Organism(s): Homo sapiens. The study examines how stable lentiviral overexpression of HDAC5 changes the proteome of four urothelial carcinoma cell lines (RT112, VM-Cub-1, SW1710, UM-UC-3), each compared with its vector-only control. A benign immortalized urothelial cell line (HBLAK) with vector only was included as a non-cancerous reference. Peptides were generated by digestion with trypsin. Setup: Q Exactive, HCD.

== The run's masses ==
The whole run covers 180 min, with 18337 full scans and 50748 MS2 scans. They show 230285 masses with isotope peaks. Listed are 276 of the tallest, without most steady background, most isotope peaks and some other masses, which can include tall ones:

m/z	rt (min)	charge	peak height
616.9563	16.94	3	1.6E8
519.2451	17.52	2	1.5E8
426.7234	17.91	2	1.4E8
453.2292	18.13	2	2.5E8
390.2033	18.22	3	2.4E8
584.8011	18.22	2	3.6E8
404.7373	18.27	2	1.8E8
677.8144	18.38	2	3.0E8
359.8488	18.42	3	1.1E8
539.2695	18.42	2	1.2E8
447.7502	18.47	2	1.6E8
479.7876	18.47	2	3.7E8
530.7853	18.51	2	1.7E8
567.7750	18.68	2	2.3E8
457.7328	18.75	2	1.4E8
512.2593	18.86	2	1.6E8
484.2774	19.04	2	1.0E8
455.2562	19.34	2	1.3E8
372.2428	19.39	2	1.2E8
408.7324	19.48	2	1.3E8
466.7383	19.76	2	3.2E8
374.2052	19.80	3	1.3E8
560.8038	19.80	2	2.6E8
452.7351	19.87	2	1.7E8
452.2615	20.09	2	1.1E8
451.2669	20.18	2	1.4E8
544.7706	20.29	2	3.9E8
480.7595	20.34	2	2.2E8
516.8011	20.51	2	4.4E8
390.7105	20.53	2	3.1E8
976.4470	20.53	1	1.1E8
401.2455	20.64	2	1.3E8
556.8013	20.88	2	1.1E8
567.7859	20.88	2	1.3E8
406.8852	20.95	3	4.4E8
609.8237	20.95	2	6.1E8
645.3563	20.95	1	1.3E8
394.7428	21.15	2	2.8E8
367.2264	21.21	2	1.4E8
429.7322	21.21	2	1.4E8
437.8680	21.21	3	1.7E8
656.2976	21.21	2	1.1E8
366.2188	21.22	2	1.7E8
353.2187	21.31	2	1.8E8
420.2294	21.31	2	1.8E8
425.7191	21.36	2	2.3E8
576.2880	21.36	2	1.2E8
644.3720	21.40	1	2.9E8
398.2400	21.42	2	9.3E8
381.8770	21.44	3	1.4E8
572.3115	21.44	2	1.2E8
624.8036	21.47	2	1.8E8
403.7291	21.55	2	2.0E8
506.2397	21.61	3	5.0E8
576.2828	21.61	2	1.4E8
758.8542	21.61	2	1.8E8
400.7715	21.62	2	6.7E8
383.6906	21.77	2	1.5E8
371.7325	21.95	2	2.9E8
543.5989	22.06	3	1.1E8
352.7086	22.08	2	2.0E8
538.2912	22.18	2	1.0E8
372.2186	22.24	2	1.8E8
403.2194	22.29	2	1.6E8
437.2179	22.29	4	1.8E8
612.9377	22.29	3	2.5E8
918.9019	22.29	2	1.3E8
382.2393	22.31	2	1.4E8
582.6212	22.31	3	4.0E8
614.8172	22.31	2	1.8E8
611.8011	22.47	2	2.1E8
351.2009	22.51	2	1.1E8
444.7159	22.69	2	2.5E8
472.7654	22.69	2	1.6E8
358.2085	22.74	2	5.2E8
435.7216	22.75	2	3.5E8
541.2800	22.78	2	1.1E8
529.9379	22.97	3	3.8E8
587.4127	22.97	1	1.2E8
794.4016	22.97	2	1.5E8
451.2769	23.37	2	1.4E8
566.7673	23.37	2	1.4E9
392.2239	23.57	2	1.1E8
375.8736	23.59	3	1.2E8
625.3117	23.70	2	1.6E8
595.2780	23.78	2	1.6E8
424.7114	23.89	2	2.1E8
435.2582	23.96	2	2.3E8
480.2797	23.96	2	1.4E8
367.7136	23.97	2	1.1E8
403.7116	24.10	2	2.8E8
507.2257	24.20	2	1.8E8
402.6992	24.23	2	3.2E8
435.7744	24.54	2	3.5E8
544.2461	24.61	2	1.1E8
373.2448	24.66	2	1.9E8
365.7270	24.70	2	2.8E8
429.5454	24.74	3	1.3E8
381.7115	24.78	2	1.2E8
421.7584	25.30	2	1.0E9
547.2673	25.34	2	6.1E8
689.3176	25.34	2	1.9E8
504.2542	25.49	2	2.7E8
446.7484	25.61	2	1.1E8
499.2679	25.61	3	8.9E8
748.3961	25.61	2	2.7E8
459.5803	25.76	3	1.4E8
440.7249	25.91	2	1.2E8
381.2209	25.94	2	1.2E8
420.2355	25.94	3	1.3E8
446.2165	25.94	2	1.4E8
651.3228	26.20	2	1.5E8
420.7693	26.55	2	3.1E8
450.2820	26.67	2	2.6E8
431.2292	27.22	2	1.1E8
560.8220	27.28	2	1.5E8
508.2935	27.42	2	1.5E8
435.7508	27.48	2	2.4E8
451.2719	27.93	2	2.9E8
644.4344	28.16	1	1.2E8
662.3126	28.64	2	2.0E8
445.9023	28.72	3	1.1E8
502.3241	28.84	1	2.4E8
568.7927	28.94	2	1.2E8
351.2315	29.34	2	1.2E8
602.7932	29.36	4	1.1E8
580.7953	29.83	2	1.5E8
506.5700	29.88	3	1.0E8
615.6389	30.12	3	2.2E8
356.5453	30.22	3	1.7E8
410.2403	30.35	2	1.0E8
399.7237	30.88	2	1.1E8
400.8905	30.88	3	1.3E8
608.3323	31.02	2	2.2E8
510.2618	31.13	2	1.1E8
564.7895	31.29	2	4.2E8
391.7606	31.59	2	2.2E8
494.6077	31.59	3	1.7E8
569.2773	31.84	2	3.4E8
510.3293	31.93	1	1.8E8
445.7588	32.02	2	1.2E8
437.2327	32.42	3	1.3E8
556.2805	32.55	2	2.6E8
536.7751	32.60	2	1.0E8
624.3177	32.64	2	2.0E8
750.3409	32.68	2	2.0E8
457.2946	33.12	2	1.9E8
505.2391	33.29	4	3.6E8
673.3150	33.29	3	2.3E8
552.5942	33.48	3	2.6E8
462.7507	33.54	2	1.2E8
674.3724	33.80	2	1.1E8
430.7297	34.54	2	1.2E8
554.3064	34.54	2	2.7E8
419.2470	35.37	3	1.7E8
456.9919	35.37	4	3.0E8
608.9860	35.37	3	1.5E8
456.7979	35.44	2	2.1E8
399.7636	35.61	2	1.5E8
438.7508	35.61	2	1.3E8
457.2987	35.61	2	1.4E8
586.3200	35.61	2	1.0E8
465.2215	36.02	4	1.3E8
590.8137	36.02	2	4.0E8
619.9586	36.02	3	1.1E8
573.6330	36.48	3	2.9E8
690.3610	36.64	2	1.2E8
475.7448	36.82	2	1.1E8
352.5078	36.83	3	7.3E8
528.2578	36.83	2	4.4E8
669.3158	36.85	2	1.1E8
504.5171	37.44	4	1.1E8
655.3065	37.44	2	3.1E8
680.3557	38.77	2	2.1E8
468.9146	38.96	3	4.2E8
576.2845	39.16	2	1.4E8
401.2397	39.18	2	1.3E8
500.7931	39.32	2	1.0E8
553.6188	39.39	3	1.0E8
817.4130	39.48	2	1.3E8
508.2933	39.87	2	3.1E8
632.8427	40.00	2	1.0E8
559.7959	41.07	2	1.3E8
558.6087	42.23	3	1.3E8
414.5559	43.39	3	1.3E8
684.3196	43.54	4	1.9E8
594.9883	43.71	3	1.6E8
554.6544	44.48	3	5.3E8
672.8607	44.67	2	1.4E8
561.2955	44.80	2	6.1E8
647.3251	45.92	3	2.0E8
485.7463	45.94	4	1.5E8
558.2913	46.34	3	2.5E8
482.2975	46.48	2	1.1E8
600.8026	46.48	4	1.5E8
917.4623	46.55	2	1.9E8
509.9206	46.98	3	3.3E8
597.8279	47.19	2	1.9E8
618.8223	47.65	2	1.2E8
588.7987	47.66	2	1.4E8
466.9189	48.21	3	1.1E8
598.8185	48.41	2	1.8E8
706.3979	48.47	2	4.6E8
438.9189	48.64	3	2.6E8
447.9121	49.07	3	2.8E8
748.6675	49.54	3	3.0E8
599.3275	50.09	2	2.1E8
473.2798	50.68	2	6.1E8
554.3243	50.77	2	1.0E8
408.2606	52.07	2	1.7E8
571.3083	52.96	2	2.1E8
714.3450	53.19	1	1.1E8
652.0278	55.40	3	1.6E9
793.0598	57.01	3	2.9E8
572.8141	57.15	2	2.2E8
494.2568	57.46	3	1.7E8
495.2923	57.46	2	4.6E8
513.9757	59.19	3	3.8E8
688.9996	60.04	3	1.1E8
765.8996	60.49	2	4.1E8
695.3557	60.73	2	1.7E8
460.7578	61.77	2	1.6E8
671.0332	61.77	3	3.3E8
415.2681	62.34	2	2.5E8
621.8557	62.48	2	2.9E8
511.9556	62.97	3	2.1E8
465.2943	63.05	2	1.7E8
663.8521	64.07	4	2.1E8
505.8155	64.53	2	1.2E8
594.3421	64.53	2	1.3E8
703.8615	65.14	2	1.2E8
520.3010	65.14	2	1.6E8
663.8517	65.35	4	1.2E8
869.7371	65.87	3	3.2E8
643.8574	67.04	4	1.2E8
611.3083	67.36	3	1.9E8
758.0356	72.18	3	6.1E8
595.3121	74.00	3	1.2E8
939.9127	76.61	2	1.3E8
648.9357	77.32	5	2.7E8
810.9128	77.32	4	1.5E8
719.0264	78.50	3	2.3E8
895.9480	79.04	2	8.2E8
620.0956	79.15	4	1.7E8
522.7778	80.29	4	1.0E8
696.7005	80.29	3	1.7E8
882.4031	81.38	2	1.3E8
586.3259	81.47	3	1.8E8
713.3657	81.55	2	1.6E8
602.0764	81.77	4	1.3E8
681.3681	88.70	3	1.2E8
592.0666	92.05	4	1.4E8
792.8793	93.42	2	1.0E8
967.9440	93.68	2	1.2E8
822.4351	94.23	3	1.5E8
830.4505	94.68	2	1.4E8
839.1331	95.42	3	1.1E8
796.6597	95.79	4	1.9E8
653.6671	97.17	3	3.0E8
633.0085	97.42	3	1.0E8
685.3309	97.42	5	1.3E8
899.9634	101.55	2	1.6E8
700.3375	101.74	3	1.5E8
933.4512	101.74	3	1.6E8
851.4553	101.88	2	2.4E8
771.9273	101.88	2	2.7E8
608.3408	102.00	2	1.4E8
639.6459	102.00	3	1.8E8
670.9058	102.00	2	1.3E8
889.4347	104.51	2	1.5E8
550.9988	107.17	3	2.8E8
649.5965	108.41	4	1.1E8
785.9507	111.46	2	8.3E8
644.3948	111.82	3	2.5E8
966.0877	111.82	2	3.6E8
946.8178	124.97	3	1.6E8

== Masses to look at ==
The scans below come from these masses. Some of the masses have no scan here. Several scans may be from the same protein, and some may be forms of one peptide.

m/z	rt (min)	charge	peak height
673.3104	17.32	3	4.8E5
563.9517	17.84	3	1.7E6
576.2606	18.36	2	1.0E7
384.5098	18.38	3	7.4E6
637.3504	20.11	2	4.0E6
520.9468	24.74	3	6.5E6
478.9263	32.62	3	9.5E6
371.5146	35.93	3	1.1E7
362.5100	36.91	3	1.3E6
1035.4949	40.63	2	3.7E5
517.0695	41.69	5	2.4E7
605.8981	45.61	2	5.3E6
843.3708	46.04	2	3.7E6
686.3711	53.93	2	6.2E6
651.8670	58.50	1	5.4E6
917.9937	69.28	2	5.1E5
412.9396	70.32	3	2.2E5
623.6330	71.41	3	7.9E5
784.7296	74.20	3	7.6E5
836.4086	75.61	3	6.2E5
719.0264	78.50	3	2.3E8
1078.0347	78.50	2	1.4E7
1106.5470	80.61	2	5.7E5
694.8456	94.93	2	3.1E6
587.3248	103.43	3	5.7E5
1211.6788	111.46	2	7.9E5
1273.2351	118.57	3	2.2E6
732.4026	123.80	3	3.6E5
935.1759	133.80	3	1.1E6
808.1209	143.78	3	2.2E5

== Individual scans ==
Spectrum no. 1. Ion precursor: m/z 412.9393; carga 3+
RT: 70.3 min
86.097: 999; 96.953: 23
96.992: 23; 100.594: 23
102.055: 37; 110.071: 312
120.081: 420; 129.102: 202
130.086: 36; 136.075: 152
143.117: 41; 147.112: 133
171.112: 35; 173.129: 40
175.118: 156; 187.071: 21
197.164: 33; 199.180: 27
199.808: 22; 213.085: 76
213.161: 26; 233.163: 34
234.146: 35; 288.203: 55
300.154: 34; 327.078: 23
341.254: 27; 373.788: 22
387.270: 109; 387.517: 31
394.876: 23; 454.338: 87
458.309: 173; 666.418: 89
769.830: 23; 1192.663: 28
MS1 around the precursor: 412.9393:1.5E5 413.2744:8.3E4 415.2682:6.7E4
Peak labels: y1+ +R = 175.118, y2+ +L = 288.203, y3+ +V = 387.270, y4+ +A = 458.309, b3+ +KVI = 341.254, b4+ +L = 454.338, b6+ +PD = 666.418, int(AV-CO) = 143.117, int(AV) = 171.112, int(PD) = 213.085, int(VI) = 213.161, int(DLA) = 300.154, imm. L/I = 86.097
Peptide call: KVILPDLAVLR
Chance of being right: 99%
Other contenders: -
Protein: 1-phosphatidylinositol 4,5-bisphosphate phosphodiesterase beta-4 (PLCB4, Q15147)

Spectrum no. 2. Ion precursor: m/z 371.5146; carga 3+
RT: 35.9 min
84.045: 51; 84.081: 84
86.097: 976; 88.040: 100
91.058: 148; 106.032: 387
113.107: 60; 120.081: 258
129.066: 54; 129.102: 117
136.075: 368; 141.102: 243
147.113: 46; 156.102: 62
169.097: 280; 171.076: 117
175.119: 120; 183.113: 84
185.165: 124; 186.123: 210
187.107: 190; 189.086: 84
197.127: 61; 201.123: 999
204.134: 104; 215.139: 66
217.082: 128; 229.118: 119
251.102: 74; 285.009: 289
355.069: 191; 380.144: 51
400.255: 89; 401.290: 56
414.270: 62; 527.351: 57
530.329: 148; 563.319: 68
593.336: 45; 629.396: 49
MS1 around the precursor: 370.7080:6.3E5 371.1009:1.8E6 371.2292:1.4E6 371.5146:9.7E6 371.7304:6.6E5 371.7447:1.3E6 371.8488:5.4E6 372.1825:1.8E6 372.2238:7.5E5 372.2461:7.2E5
Peak labels: nothing assigned
Peptide call: unassigned

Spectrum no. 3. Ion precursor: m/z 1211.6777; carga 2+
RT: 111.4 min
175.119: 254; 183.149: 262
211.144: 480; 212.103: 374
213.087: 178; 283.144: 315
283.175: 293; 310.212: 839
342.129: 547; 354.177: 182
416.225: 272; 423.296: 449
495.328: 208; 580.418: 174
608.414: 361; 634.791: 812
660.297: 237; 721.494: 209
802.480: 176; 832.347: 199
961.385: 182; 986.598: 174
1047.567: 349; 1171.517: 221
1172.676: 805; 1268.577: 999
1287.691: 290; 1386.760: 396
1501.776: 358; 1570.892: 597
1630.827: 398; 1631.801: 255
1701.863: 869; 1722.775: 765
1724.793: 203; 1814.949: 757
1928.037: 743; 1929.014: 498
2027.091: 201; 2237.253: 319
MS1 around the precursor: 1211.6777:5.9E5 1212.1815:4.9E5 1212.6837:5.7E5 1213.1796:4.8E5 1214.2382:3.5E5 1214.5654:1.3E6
Peak labels: y1+ +R = 175.119, y7+ = 802.480, y9+ +AL = 986.598, y11+ +GE = 1172.676, y12+ +D = 1287.691, y13+ +V = 1386.760, y14+ +D = 1501.776, y15+ +E = 1630.827, y16+ +A = 1701.863, y17+ +I = 1814.949, y18+ +I = 1928.037, y19+ +V = 2027.091, y21+ +PL = 2237.253, b2+ +(cam)-KP = 283.175, b4+ +LV = 495.328, b5+ +I = 608.414, b6+ +I = 721.494, a5+ = 580.418, int(PL-CO) = 183.149, int(PL) = 211.144, int(PLV) = 310.212, int(PLVI) = 423.296
Peptide call: (cam)-KPLVIIAEDVDGEALSTLVLNR
Chance of being right: 70%
Other contenders: K(cam)PLVIIAEDVDGEALSTLVLNR 20%; another sequence or form 10%
These differ only in where the modification sits.
Protein: 60 kDa heat shock protein, mitochondrial (HSPD1, P10809)

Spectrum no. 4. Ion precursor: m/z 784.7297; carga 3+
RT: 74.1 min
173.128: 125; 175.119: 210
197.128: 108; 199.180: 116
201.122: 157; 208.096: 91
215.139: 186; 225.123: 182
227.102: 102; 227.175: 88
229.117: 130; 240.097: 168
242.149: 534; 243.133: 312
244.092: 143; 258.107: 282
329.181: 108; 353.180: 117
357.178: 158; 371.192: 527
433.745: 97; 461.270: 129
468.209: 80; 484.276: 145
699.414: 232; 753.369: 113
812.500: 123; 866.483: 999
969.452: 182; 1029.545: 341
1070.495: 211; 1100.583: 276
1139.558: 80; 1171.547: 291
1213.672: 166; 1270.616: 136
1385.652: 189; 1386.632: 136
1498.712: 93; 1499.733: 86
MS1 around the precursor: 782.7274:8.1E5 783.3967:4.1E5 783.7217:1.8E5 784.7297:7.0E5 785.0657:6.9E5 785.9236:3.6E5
Peak labels: y3+ +K(cam)EK = 461.270, y7+ = 969.452, y8+ +T = 1070.495, y9+ +T = 1171.547, y10+ +V = 1270.616, y11+ +D = 1385.652, y12+ +L = 1498.712, b2+ +IQ = 242.149, b3+ +E = 371.192, b4+ +I = 484.276, b2-NH3+ = 225.123, b3-H2O+ = 353.180, int(QLD) = 357.178
Peptide call: IQEIIEQLDVTTSEYEK(cam)EK
Chance of being right: 55%
Other contenders: IQEIIEQLDVTTSEYEKE(cam)K 10%; another sequence or form 35%
These differ only in where the modification sits.
Protein: 60 kDa heat shock protein, mitochondrial (HSPD1, P10809), if the peptide is right

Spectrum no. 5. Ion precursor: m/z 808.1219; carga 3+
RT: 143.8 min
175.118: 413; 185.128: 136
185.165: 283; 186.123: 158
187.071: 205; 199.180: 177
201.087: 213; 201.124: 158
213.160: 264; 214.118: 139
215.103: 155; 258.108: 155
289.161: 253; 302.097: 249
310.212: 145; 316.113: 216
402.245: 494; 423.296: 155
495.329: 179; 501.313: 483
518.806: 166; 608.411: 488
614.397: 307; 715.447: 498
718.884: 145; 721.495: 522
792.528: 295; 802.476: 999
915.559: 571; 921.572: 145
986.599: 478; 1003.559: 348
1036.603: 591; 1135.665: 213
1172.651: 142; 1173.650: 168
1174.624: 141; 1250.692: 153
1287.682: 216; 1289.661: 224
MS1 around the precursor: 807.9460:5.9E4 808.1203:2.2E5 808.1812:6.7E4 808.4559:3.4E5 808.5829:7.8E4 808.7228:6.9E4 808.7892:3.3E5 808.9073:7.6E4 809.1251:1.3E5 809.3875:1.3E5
Peak labels: y1+ +R = 175.118, y2+ +N = 289.161, y3+ +L = 402.245, y4+ +V = 501.313, y5+ +L = 614.397, y6+ +T = 715.447, y7+ +S = 802.476, y8+ +L = 915.559, y9+ +A = 986.599, y11+ +GE = 1172.651, y12+ +D = 1287.682, b1+ +(cam)-K = 186.123, b4+ +PLV = 495.329, b5+ +I = 608.411, b6+ +I = 721.495, b7+ +A = 792.528, b8+ +E = 921.572, b9+ +D = 1036.603, b9++ = 518.806, b10+ +V = 1135.665, b11+ +D = 1250.692, b13++ +GE = 718.884, int(IA) = 185.128, int(LV-CO) = 185.165, int(GE) = 187.071, int(AE) = 201.087, int(LS) = 201.124, int(LV) = 213.160, int(DV) = 215.103, int(GEA) = 258.108, int(DGE) = 302.097, int(PLV) = 310.212, int(AED) = 316.113, int(PLVI) = 423.296, y11+ M+1 = 1173.650
Peptide call: (cam)-KPLVIIAEDVDGEALSTLVLNR
Chance of being right: 60%
Other contenders: K(cam)PLVIIAEDVDGEALSTLVLNR 30%
These differ only in where the modification sits.
Protein: 60 kDa heat shock protein, mitochondrial (HSPD1, P10809)

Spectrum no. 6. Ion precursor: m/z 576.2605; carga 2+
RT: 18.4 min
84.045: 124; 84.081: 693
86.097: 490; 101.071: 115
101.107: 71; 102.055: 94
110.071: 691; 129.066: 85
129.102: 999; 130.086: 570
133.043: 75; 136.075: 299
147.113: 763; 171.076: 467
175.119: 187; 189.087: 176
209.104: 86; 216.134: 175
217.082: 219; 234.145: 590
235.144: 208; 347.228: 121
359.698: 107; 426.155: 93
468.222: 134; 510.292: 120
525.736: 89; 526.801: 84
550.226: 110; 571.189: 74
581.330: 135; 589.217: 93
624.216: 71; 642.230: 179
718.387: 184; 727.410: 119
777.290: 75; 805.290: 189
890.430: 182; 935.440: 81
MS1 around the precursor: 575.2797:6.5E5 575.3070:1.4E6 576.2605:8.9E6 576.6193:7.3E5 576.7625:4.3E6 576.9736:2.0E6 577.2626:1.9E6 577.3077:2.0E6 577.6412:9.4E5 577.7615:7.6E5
Peak labels: y1+ +K = 147.113, y2+ +S = 234.145, y3+ +L = 347.228, y4+ +Y = 510.292, y5+ +A = 581.330, y6+ +H = 718.387, y6++ = 359.698, y8+ +GC(cam) = 935.440, y8++ = 468.222, y9++ +D = 525.736, b2+ +TD = 217.082, b5+ +GC(cam)H = 571.189, b6+ +A = 642.230, b7+ +Y = 805.290, y1-H2O+ = 129.102, y1-NH3+ = 130.086, y2-H2O+ = 216.134, b6-H2O+ = 624.216, a2+ = 189.087, int(HA) = 209.104, int(GC(cam)HA) = 426.155, imm. K-NH3 = 84.081, imm. L/I = 86.097, imm. K = 101.107, imm. H = 110.071, imm. C(cam) = 133.043, imm. Y = 136.075
Peptide call: TDGC(cam)HAYLSK
Chance of being right: 99%
Other contenders: -
Protein: Adenylyl cyclase-associated protein 1 (CAP1, Q01518)

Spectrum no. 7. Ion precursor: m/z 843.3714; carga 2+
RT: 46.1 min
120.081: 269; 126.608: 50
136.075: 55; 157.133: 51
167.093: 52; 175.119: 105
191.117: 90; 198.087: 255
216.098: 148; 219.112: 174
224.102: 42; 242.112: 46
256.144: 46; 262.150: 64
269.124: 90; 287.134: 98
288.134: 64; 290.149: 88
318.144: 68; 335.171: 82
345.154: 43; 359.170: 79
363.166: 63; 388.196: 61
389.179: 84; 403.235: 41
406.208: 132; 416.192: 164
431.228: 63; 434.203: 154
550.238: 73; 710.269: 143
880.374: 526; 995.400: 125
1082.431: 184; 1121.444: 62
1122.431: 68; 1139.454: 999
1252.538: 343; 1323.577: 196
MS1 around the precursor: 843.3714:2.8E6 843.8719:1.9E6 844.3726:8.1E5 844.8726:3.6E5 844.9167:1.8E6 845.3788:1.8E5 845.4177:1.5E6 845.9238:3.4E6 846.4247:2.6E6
Peak labels: y1+ +R = 175.119, y2+ +S = 262.150, y4+ +C(cam)Q = 550.238, y5+ +C(cam) = 710.269, y7+ +GL = 880.374, y8+ +D = 995.400, y9+ +S = 1082.431, y10+ +G = 1139.454, y11+ +I = 1252.538, y12+ +A = 1323.577, b3+ +GSA = 216.098, b4+ +F = 363.166, b5+ +A = 434.203, y10-H2O+ = 1121.444, y10-NH3+ = 1122.431, b3-H2O+ = 198.087, b4-H2O+ = 345.154, b5-H2O+ = 416.192, a4+ = 335.171, a5+ = 406.208, int(AF-CO) = 191.117, int(AF) = 219.112, int(AFA) = 290.149, int(AFAI) = 403.235, imm. F = 120.081
Peptide call: GSAFAIGSDGLC(cam)C(cam)QSR
Chance of being right: 99%
Other contenders: -
Protein: ATP-dependent RNA helicase DDX1 (DDX1, Q92499)

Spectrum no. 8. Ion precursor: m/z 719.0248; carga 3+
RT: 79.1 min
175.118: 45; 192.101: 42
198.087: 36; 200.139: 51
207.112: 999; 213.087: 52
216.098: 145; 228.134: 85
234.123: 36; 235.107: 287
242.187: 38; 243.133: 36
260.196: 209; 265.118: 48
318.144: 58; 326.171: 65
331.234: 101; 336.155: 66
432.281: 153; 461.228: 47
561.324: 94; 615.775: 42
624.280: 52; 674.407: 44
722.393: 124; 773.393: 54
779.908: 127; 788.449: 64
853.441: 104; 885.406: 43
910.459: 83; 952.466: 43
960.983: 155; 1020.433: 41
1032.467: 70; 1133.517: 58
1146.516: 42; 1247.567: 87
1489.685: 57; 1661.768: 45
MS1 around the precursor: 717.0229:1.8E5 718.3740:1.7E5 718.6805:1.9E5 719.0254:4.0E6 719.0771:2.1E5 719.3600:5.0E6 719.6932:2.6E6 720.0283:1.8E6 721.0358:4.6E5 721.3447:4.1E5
Peak labels: y2+ +IK = 260.196, y3+ +A = 331.234, y4+ +T = 432.281, y5+ +E = 561.324, y6+ +I = 674.407, y7+ +N = 788.449, y13++ = 722.393, y14++ +D = 779.908, y15++ +F = 853.441, y16++ +N = 910.459, y17++ +T = 960.983, b2+ +AY = 235.107, b3+ +T = 336.155, y2-H2O+ = 242.187, y17-NH3++ = 952.466, b3-H2O+ = 318.144, a2+ = 207.112, int(TN-H2O) = 198.087, int(LN-CO) = 200.139, int(TN) = 216.098, int(LN) = 228.134, int(IE) = 243.133, int(YT) = 265.118
Peptide call: AYTNFDAERDALNIETAIK
Chance of being right: 99%
Other contenders: -
Protein: Annexin A2 (ANXA2, P07355) (or a close relative)

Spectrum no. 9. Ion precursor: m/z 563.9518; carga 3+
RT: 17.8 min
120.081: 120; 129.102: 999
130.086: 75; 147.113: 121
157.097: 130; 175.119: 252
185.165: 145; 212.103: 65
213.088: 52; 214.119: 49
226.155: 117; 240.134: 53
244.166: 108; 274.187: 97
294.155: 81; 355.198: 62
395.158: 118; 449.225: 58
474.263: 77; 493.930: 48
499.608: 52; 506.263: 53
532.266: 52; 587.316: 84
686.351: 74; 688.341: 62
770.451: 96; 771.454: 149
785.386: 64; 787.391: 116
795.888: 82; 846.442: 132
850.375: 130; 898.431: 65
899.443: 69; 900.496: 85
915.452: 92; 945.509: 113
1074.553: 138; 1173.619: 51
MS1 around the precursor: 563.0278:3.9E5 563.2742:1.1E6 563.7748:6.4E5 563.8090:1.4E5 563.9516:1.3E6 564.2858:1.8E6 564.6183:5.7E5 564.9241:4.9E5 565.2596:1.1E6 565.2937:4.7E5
Peak labels: y1+ +R = 175.119, y6+ = 846.442, y7+ +V = 945.509, y8+ +E = 1074.553, y9+ +V = 1173.619, y9++ = 587.316, y11++ +SD = 688.341, y14++ +GGT = 795.888, b2+ +VG = 157.097, b3+ +G = 214.119, a2+ = 129.102
Peptide call: VGGTSDVEVNEK(cam)KDR
Chance of being right: 30%
Other contenders: VGGTSDVEVNEKK(cam)DR 30%; VGGTSDVEVNE(cam)KKDR 5%; VGGTSDVEVNEKKD(cam)R 5%; another sequence or form 30%
These differ only in where the modification sits.
Protein: 60 kDa heat shock protein, mitochondrial (HSPD1, P10809), if the peptide is right

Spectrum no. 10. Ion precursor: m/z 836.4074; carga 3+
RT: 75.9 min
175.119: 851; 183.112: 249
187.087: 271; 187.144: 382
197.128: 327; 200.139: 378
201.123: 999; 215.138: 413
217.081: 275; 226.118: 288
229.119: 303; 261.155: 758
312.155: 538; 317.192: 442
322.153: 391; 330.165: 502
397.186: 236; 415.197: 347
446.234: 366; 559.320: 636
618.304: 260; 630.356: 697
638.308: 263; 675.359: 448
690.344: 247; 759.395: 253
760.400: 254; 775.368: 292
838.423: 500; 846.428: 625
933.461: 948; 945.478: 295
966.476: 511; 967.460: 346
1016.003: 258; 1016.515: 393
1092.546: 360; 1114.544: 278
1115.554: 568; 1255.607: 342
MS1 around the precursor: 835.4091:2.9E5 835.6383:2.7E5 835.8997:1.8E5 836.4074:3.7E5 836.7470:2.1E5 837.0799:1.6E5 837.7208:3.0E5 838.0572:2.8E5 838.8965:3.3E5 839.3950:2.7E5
Peak labels: y1+ +R = 175.119, y5+ = 675.359, y6+ +Y = 838.423, y7+ +Q = 966.476, y17++ = 1016.003, b2+ +LT = 215.138, b3+ +D = 330.165, b2-H2O+ = 197.128, b3-H2O+ = 312.155, a2+ = 187.144
Peptide call: LTDFPPIKDQADEAQYC(cam)QLVR
Chance of being right: 90%
Other contenders: -
Protein: Branched-chain alpha-ketoacid dehydrogenase kinase (BCKDK, O14874)

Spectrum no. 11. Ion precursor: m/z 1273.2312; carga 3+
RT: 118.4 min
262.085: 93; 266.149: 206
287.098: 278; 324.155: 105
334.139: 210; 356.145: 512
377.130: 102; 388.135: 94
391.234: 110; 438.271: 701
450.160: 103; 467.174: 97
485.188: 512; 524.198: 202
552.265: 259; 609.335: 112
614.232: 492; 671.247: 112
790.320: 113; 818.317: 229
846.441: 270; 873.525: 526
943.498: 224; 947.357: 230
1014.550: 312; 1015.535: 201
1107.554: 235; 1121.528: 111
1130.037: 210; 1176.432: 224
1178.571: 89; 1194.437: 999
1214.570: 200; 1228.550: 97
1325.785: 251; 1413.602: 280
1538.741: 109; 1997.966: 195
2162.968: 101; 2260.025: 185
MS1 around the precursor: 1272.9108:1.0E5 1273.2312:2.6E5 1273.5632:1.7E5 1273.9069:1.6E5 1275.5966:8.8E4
Peak labels: y4+ = 377.130, y5+ +F = 524.198, y11+ = 1194.437, b3+ +APP = 266.149, b6+ +PVF = 609.335, b9+ +YN(deam)K = 1015.535, b19++ = 1121.528, b21++ +AD = 1214.570, y11-H2O+ = 1176.432, int(PPE) = 324.155, int(EGF) = 334.139, int(PEE) = 356.145, int(EEE) = 388.135, int(PPPV) = 391.234, int(PEEE) = 485.188, int(PPEID) = 552.265, int(PEEEE) = 614.232, int(PEEEEG) = 671.247
Peptide call: APPPVFYN(deam)KPPEIDITC(cam)WDADPVPEEEEGFEGGD
Chance of being right: 45%
Other contenders: another sequence or form 55%
Protein: Drebrin (DBN1, Q16643), if the peptide is right

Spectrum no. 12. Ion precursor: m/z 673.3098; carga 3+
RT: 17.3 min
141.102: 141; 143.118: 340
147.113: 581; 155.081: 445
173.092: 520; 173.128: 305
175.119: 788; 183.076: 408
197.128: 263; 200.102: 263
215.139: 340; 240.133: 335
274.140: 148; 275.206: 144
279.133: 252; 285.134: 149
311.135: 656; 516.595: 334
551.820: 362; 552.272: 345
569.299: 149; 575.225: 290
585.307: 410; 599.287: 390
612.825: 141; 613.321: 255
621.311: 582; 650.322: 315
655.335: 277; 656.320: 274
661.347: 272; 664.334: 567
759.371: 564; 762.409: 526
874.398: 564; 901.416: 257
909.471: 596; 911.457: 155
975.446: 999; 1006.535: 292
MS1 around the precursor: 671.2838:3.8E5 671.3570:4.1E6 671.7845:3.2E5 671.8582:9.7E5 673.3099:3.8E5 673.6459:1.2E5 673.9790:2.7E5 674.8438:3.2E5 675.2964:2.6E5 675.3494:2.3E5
Peak labels: y1+ +K = 147.113, y2+ +K = 275.206, y5+ +EEQ = 661.347, y6+ +T = 762.409, y7+ +F = 909.471, b2-H2O+ = 183.076, b3-H2O+ = 311.135, a2+ = 173.092
Peptide call: EAQAQHNNSEFTEEQKK
Chance of being right: 90%
Other contenders: -
Protein: Axin interactor, dorsalization-associated protein (AIDA, Q96BJ3)
Probably mixed in: ELKTDSSPNQAR (2+, m/z 673.34): y1+ = 175.119, y5+ = 585.307, y7+ = 759.371, y8+ = 874.398, y9+ = 975.446

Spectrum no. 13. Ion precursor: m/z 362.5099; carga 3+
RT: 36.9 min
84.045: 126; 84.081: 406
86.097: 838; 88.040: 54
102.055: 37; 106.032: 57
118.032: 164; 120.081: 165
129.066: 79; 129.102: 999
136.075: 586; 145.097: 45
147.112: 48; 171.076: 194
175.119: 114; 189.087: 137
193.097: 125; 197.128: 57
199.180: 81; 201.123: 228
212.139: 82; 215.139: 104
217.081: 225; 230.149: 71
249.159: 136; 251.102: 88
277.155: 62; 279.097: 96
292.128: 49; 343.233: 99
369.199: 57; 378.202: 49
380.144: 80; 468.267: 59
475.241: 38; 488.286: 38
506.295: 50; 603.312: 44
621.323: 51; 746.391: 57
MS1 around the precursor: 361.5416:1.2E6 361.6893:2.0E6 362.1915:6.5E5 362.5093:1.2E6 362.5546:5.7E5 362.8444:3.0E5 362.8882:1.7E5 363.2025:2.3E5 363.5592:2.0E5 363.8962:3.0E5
Peak labels: y1+ +R = 175.119, y3+ +GH = 369.199, b2+ +SI = 201.123, imm. E-H2O = 84.045, imm. L/I = 86.097, imm. E = 102.055, imm. Y = 136.075
Peptide call: SIYHSEGHR
Chance of being right: 80%
Other contenders: another sequence or form 20%
Protein: Mitochondrial glycine transporter (SLC25A38, Q96DW6), if the peptide is right

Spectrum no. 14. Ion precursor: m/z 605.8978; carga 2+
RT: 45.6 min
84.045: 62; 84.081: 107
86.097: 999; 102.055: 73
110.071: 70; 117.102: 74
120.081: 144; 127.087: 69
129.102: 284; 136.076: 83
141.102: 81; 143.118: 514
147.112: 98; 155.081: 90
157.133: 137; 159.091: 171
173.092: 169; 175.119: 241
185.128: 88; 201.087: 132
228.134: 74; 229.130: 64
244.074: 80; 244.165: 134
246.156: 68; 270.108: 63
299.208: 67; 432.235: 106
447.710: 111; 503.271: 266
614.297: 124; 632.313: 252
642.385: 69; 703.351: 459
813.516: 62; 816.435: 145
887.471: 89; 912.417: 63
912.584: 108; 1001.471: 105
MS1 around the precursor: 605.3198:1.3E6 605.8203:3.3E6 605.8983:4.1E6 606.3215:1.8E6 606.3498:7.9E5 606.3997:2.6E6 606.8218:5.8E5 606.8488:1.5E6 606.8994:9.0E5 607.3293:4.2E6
Peak labels: y1+ +K = 147.112, y8+ = 813.516, y9+ +V = 912.584, b2+ +(cam)-LK = 299.208, y1-H2O+ = 129.102, a1+ = 143.118, imm. Q-NH3 = 84.045, imm. K-NH3 = 84.081, imm. L/I = 86.097
Peptide call: (cam)-LKVGLQVVAVK
Chance of being right: 30%
Other contenders: LK(cam)VGLQVVAVK 5%; another sequence or form 65%
These differ only in where the modification sits.
Protein: 60 kDa heat shock protein, mitochondrial (HSPD1, P10809), if the peptide is right

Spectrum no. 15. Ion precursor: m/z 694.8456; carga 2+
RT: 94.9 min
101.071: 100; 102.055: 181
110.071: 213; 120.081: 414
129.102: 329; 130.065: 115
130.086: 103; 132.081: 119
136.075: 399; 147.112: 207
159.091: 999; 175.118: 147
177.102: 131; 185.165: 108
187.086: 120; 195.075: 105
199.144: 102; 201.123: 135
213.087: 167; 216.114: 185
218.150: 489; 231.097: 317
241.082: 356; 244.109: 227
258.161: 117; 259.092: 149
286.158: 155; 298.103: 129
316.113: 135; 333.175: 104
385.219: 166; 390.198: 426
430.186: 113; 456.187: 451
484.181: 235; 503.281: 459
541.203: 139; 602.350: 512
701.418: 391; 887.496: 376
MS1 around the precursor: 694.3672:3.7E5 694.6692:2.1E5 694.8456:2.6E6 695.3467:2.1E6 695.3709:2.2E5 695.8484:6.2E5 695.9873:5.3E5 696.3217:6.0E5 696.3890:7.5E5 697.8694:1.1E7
Peak labels: y1+ +K = 147.112, y2+ +A = 218.150, y3+ +D = 333.175, y4+ +G = 390.198, y5+ +I = 503.281, y6+ +V = 602.350, y7+ +V = 701.418, y8+ +W = 887.496, b2+ +EE = 259.092, b3+ +G = 316.113, y1-H2O+ = 129.102, y1-NH3+ = 130.086, y2-NH3+ = 201.123, b2-H2O+ = 241.082, b3-H2O+ = 298.103, b4-H2O+ = 484.181, a1+ = 102.055, a2+ = 231.097, int(VV) = 199.144, int(GW-CO) = 216.114, int(GW) = 244.109, int(GWW) = 430.186, imm. W = 159.091
Peptide call: EEGWWVVIGDAK
Chance of being right: 99%
Other contenders: -
Protein: U5 small nuclear ribonucleoprotein 200 kDa helicase (SNRNP200, O75643)

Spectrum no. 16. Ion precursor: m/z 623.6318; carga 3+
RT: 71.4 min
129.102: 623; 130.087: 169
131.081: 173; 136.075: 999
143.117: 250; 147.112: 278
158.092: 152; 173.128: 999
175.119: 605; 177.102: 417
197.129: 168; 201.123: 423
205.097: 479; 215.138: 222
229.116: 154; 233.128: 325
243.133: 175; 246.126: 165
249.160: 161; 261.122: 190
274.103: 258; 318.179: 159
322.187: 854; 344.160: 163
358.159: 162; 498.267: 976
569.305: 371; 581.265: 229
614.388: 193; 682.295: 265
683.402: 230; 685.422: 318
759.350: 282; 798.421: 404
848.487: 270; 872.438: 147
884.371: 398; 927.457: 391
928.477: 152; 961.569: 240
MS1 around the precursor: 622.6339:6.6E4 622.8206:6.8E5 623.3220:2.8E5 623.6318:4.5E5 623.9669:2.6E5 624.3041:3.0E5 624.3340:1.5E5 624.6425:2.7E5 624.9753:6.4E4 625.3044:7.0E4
Peak labels: y1+ +R = 175.119, y2+ +F = 322.187, y5+ +SGD = 581.265, y8+ +SDT = 884.371, b2+ +(cam)-TD = 274.103, b6+ = 759.350, b7+ +I = 872.438, y1-NH3+ = 158.092, a1+ = 131.081, int(DLE) = 358.159
Peptide call: (cam)-TDLEKDIISDTSGDFR
Chance of being right: 35%
Other contenders: another sequence or form 65%
Protein: Annexin A2 (ANXA2, P07355) (or a close relative), if the peptide is right

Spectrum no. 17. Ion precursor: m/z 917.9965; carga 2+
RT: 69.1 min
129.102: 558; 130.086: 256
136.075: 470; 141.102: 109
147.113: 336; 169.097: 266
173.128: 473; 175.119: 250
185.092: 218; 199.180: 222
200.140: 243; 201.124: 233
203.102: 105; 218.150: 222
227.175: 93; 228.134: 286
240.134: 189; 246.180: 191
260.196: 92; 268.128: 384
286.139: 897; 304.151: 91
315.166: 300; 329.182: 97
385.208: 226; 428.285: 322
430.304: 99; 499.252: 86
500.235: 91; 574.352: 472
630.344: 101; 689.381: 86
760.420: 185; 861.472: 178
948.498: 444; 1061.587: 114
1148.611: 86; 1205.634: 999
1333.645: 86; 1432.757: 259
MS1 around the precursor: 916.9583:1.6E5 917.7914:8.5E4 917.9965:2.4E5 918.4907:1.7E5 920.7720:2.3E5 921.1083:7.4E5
Peak labels: y1+ +K = 147.113, y2+ +V = 246.180, y4+ +AL = 430.304, y6+ +GS = 574.352, y7+ +D = 689.381, y8+ +A = 760.420, y9+ +T = 861.472, y10+ +S = 948.498, y11+ +I = 1061.587, y12+ +S = 1148.611, y13+ +G = 1205.634, y15+ +NI = 1432.757, b2+ +TT = 203.102, b3+ +T = 304.151, b6+ +VNI = 630.344, y1-H2O+ = 129.102, y1-NH3+ = 130.086, b2-H2O+ = 185.092, b3-H2O+ = 286.139, b4-H2O+ = 385.208, b5-H2O+ = 499.252, b5-NH3+ = 500.235, int(TV-CO) = 173.128, int(NI-CO) = 200.140, int(TV) = 201.124, int(NI) = 228.134, int(TVN) = 315.166, int(GSAL) = 329.182
Peptide call: TTTVNIGSISTADGSALVK
Chance of being right: 99%
Other contenders: -
Protein: Exosome complex component RRP43 (EXOSC8, Q96B26)

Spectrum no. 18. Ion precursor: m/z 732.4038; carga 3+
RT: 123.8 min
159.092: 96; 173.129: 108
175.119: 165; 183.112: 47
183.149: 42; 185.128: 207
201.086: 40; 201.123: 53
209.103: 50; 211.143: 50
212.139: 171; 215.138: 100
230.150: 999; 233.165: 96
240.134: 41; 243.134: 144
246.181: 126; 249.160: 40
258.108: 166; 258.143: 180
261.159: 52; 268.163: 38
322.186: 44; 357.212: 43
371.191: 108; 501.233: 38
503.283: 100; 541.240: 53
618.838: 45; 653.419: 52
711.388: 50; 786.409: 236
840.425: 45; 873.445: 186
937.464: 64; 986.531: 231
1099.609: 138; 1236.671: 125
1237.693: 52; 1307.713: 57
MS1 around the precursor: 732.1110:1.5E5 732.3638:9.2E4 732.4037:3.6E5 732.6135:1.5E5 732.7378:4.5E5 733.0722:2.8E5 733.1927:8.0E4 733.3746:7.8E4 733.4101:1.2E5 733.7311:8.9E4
Peak labels: y2+ +VK = 246.181, y5+ +GAE = 503.283, y7+ +PW = 786.409, y8+ +S = 873.445, y9+ +L = 986.531, y10+ +I = 1099.609, y11+ +H = 1236.671, y11++ = 618.838, y12+ +A = 1307.713, b2+ +(cam)-SL = 258.143, y3-H2O+ = 357.212, b2-H2O+ = 240.134, a2+ = 230.150, int(LS-CO) = 173.129, int(LS-H2O) = 183.112, int(LA) = 185.128, int(AE) = 201.086, int(LS) = 201.123, int(AH) = 209.103, int(EL-CO) = 215.138, int(LF-CO) = 233.165, int(EL) = 243.134, int(QE) = 258.108, int(LF) = 261.159, int(LAH) = 322.186, int(LQE) = 371.191, int(PWGAE) = 541.240, imm. W = 159.092
Peptide call: (cam)-SLQELFLAHILSPWGAEVK
Chance of being right: 65%
Other contenders: another sequence or form 35%
Protein: Poly [ADP-ribose] polymerase 1 (PARP1, P09874), if the peptide is right

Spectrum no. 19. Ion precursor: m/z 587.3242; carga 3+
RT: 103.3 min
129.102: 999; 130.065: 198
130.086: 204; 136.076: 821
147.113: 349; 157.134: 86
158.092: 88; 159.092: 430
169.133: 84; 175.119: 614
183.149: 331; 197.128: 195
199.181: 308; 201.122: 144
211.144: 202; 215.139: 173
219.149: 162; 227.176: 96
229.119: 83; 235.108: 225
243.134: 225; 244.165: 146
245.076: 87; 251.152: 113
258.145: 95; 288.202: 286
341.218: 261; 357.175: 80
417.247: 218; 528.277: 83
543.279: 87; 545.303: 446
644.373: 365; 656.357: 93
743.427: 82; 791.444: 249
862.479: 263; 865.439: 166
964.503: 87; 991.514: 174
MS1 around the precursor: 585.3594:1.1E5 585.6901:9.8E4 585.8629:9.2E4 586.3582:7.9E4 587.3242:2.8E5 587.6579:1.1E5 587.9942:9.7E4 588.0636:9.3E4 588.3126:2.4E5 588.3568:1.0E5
Peak labels: y1+ +R = 175.119, y2+ +L = 288.202, y3+ +E = 417.247, y4+ +Q = 545.303, y5+ +V = 644.373, y6+ +F = 791.444, y7+ +A = 862.479, y8+ +E = 991.514, b4+ = 543.279, b5+ +I = 656.357, y1-NH3+ = 158.092, y4-NH3+ = 528.277, a1+ = 129.102, int(II-CO) = 199.181, int(EI-CO) = 215.139, int(II) = 227.176, int(EI) = 243.134, int(KE) = 258.145, int(VQE) = 357.175
Peptide call: (cam)-VKEEIIEAFVQELR
Chance of being right: 70%
Other contenders: another sequence or form 30%
Protein: Vasodilator-stimulated phosphoprotein (VASP, P50552), if the peptide is right

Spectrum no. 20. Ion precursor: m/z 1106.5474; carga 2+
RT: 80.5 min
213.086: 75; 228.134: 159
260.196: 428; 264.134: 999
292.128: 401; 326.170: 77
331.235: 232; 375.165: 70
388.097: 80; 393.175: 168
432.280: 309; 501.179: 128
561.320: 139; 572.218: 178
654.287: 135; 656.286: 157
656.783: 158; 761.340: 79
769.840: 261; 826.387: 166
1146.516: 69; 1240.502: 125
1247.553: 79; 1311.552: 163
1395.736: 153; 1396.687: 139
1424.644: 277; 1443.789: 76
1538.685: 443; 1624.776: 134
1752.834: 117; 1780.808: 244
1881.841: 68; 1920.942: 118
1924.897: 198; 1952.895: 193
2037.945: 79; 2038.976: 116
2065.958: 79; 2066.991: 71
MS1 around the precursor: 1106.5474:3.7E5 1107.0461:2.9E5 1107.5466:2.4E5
Relative to scan 8, this peptide measures about 57.03 Da heavier. Recurring here: that scan's y2+, y3+, y4+ and y5+. Moved by the same mass: that scan's b2+ to 292.128, b3+ to 393.175.
Peak labels: y2+ +IK = 260.196, y3+ +A = 331.235, y4+ +T = 432.280, y5+ +E = 561.320, y13+ = 1443.789, y17+ = 1920.942, b2+ +(cam)-AY = 292.128, b3+ +T = 393.175, b5+ +NF = 654.287, b10+ = 1240.502, b11+ +A = 1311.552, b11++ = 656.286, b12+ +L = 1424.644, b13+ +N = 1538.685, b13++ = 769.840, b14++ +I = 826.387, b15+ +E = 1780.808, b16+ +T = 1881.841, b17+ +A = 1952.895, b18+ +I = 2065.958, y18-NH3+ = 2066.991, b3-H2O+ = 375.165, b13-NH3++ = 761.340, a2+ = 264.134, a17+ = 1924.897, int(LN) = 228.134, b11++ M+1 = 656.783
Peptide call: (cam)-AYTNFDAERDALNIETAIK
Chance of being right: 60%
Other contenders: another sequence or form 40%
Protein: Annexin A2 (ANXA2, P07355) (or a close relative), if the peptide is right

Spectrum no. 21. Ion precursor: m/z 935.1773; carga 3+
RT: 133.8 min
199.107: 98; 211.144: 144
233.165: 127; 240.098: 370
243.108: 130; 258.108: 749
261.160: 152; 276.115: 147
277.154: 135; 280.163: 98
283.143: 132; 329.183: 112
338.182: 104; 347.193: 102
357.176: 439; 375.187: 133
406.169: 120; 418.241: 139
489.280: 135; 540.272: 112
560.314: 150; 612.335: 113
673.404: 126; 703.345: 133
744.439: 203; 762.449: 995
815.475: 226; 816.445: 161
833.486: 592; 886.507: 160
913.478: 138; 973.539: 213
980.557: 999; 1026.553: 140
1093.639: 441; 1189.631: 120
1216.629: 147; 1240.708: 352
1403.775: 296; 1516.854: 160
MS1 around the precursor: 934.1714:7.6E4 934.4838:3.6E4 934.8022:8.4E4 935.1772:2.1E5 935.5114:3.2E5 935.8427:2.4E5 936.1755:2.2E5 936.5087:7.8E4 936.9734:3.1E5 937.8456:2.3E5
Peak labels: y2+ +YR = 338.182, y6+ = 762.449, y7+ +A = 833.486, y8+ +F = 980.557, y9+ +L = 1093.639, y10+ +F = 1240.708, y11+ +Y = 1403.775, y12+ +L = 1516.854, b4+ = 375.187, y6-H2O+ = 744.439, y7-H2O+ = 815.475, b3-H2O+ = 258.108, b4-H2O+ = 357.176, a4+ = 347.193, int(PT) = 199.107, int(PI) = 211.144, int(FL-CO) = 233.165, int(NQ) = 243.108, int(FL) = 261.160, int(YL) = 277.154, int(NQY) = 406.169, int(PTVNQY) = 703.345
Peptide call: SSTVPIPTVNQYLYFLFAPTLIYR
Chance of being right: 90%
Other contenders: -
Protein: Sterol O-acyltransferase 1 (SOAT1, P35610)

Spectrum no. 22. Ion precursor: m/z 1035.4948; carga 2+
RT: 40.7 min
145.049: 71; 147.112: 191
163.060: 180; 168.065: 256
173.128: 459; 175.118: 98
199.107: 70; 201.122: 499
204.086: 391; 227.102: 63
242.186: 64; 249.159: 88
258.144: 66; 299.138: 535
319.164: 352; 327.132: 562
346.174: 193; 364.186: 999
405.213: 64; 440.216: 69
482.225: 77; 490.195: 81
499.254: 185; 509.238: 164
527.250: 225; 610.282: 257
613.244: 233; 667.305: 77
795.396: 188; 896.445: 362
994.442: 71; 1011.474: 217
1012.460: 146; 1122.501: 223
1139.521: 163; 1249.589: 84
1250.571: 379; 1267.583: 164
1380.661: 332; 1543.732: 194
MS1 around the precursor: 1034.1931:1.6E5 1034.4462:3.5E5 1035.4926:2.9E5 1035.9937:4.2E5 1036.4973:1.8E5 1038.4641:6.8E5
Peak labels: y1+ +K = 147.112, y5+ = 610.282, y6+ +K(cam) = 795.396, y7+ +T = 896.445, y8+ +D = 1011.474, y9+ +Q = 1139.521, y10+ +Q = 1267.583, y11+ +I = 1380.661, y12+ +Y = 1543.732, b2+ +SL = 201.122, b3+ +Y = 364.186, b4+ +Y = 527.250, y2-NH3+ = 258.144, y8-NH3+ = 994.442, y9-NH3+ = 1122.501, y10-H2O+ = 1249.589, y10-NH3+ = 1250.571, b3-H2O+ = 346.174, b4-H2O+ = 509.238, a2+ = 173.128, a4+ = 499.254, int(YY-CO) = 299.138, int(YY) = 327.132, int(YIQ) = 405.213, int(LYY) = 440.216, int(YYY) = 490.195
Peptide call: SLYYYIQQDTK(cam)GDYQK
Chance of being right: 55%
Other contenders: SLYYYIQQDTKGD(cam)YQK 20%; another sequence or form 25%
These differ only in where the modification sits.
Protein: Annexin A2 (ANXA2, P07355) (or a close relative), if the peptide is right

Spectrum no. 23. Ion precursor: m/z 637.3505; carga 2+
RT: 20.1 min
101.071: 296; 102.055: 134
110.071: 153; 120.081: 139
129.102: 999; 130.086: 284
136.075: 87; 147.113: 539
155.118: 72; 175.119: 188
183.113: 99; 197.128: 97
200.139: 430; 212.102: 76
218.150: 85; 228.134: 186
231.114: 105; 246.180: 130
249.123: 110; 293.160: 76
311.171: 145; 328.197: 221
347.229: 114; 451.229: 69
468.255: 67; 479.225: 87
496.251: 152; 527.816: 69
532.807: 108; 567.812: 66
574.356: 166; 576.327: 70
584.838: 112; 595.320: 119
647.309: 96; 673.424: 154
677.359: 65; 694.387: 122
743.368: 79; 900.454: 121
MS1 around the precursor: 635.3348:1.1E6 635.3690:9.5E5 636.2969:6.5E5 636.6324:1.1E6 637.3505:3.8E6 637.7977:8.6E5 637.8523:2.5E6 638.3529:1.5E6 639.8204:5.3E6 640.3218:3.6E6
Peak labels: y1+ +K = 147.113, y2+ +V = 246.180, y3+ +T = 347.229, y5+ +VQ = 574.356, y6+ +V = 673.424, b2+ +NL = 228.134, y1-H2O+ = 129.102, y1-NH3+ = 130.086, a2+ = 200.139, imm. Q = 101.071
Peptide call: NLM(cam)NAVVQTVK
Chance of being right: 35%
Other contenders: (cam)-NLMNAVVQTVK 20%; another sequence or form 45%
These differ only in where the modification sits.
Protein: Catenin alpha-1 (CTNNA1, P35221) (or a close relative), if the peptide is right

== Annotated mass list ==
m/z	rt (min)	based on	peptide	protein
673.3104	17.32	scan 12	EAQAQHNNSEFTEEQKK	AIDA
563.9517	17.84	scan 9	VGGTSDVEVNEK(cam)KDR (only a guess)	HSPD1, if the peptide is right
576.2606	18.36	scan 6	TDGC(cam)HAYLSK	CAP1
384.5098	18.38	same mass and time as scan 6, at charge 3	TDGC(cam)HAYLSK	CAP1
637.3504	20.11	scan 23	NLM(cam)NAVVQTVK (only a guess)	CTNNA1 (or a close relative), if the peptide is right
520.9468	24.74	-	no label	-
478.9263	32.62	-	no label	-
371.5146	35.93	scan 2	no label	-
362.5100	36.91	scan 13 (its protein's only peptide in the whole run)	SIYHSEGHR (uncertain)	SLC25A38, if the peptide is right (rests on one peptide)
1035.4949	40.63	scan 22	SLYYYIQQDTK(cam)GDYQK (uncertain)	ANXA2 (or a close relative), if the peptide is right
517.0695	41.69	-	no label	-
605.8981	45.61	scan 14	(cam)-LKVGLQVVAVK (only a guess)	HSPD1, if the peptide is right
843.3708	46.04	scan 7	GSAFAIGSDGLC(cam)C(cam)QSR	DDX1
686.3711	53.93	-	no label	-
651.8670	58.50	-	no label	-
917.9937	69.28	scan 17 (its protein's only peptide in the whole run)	TTTVNIGSISTADGSALVK	EXOSC8 (rests on one peptide)
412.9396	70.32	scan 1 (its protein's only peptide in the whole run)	KVILPDLAVLR	PLCB4 (rests on one peptide)
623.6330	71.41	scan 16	(cam)-TDLEKDIISDTSGDFR (only a guess)	ANXA2 (or a close relative), if the peptide is right
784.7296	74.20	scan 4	IQEIIEQLDVTTSEYEK(cam)EK (uncertain)	HSPD1, if the peptide is right
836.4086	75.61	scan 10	LTDFPPIKDQADEAQYC(cam)QLVR	BCKDK
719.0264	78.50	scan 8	AYTNFDAERDALNIETAIK	ANXA2 (or a close relative)
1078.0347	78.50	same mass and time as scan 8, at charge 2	AYTNFDAERDALNIETAIK	ANXA2 (or a close relative)
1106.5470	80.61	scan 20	(cam)-AYTNFDAERDALNIETAIK (uncertain)	ANXA2 (or a close relative), if the peptide is right
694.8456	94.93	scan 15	EEGWWVVIGDAK	SNRNP200
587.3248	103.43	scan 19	(cam)-VKEEIIEAFVQELR (uncertain)	VASP, if the peptide is right
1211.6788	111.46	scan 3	(cam)-KPLVIIAEDVDGEALSTLVLNR (site uncertain)	HSPD1
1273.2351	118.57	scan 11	APPPVFYN(deam)KPPEIDITC(cam)WDADPVPEEEEGFEGGD (only a guess)	DBN1, if the peptide is right
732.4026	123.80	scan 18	(cam)-SLQELFLAHILSPWGAEVK (uncertain)	PARP1, if the peptide is right
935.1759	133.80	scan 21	SSTVPIPTVNQYLYFLFAPTLIYR	SOAT1
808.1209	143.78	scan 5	(cam)-KPLVIIAEDVDGEALSTLVLNR (site uncertain)	HSPD1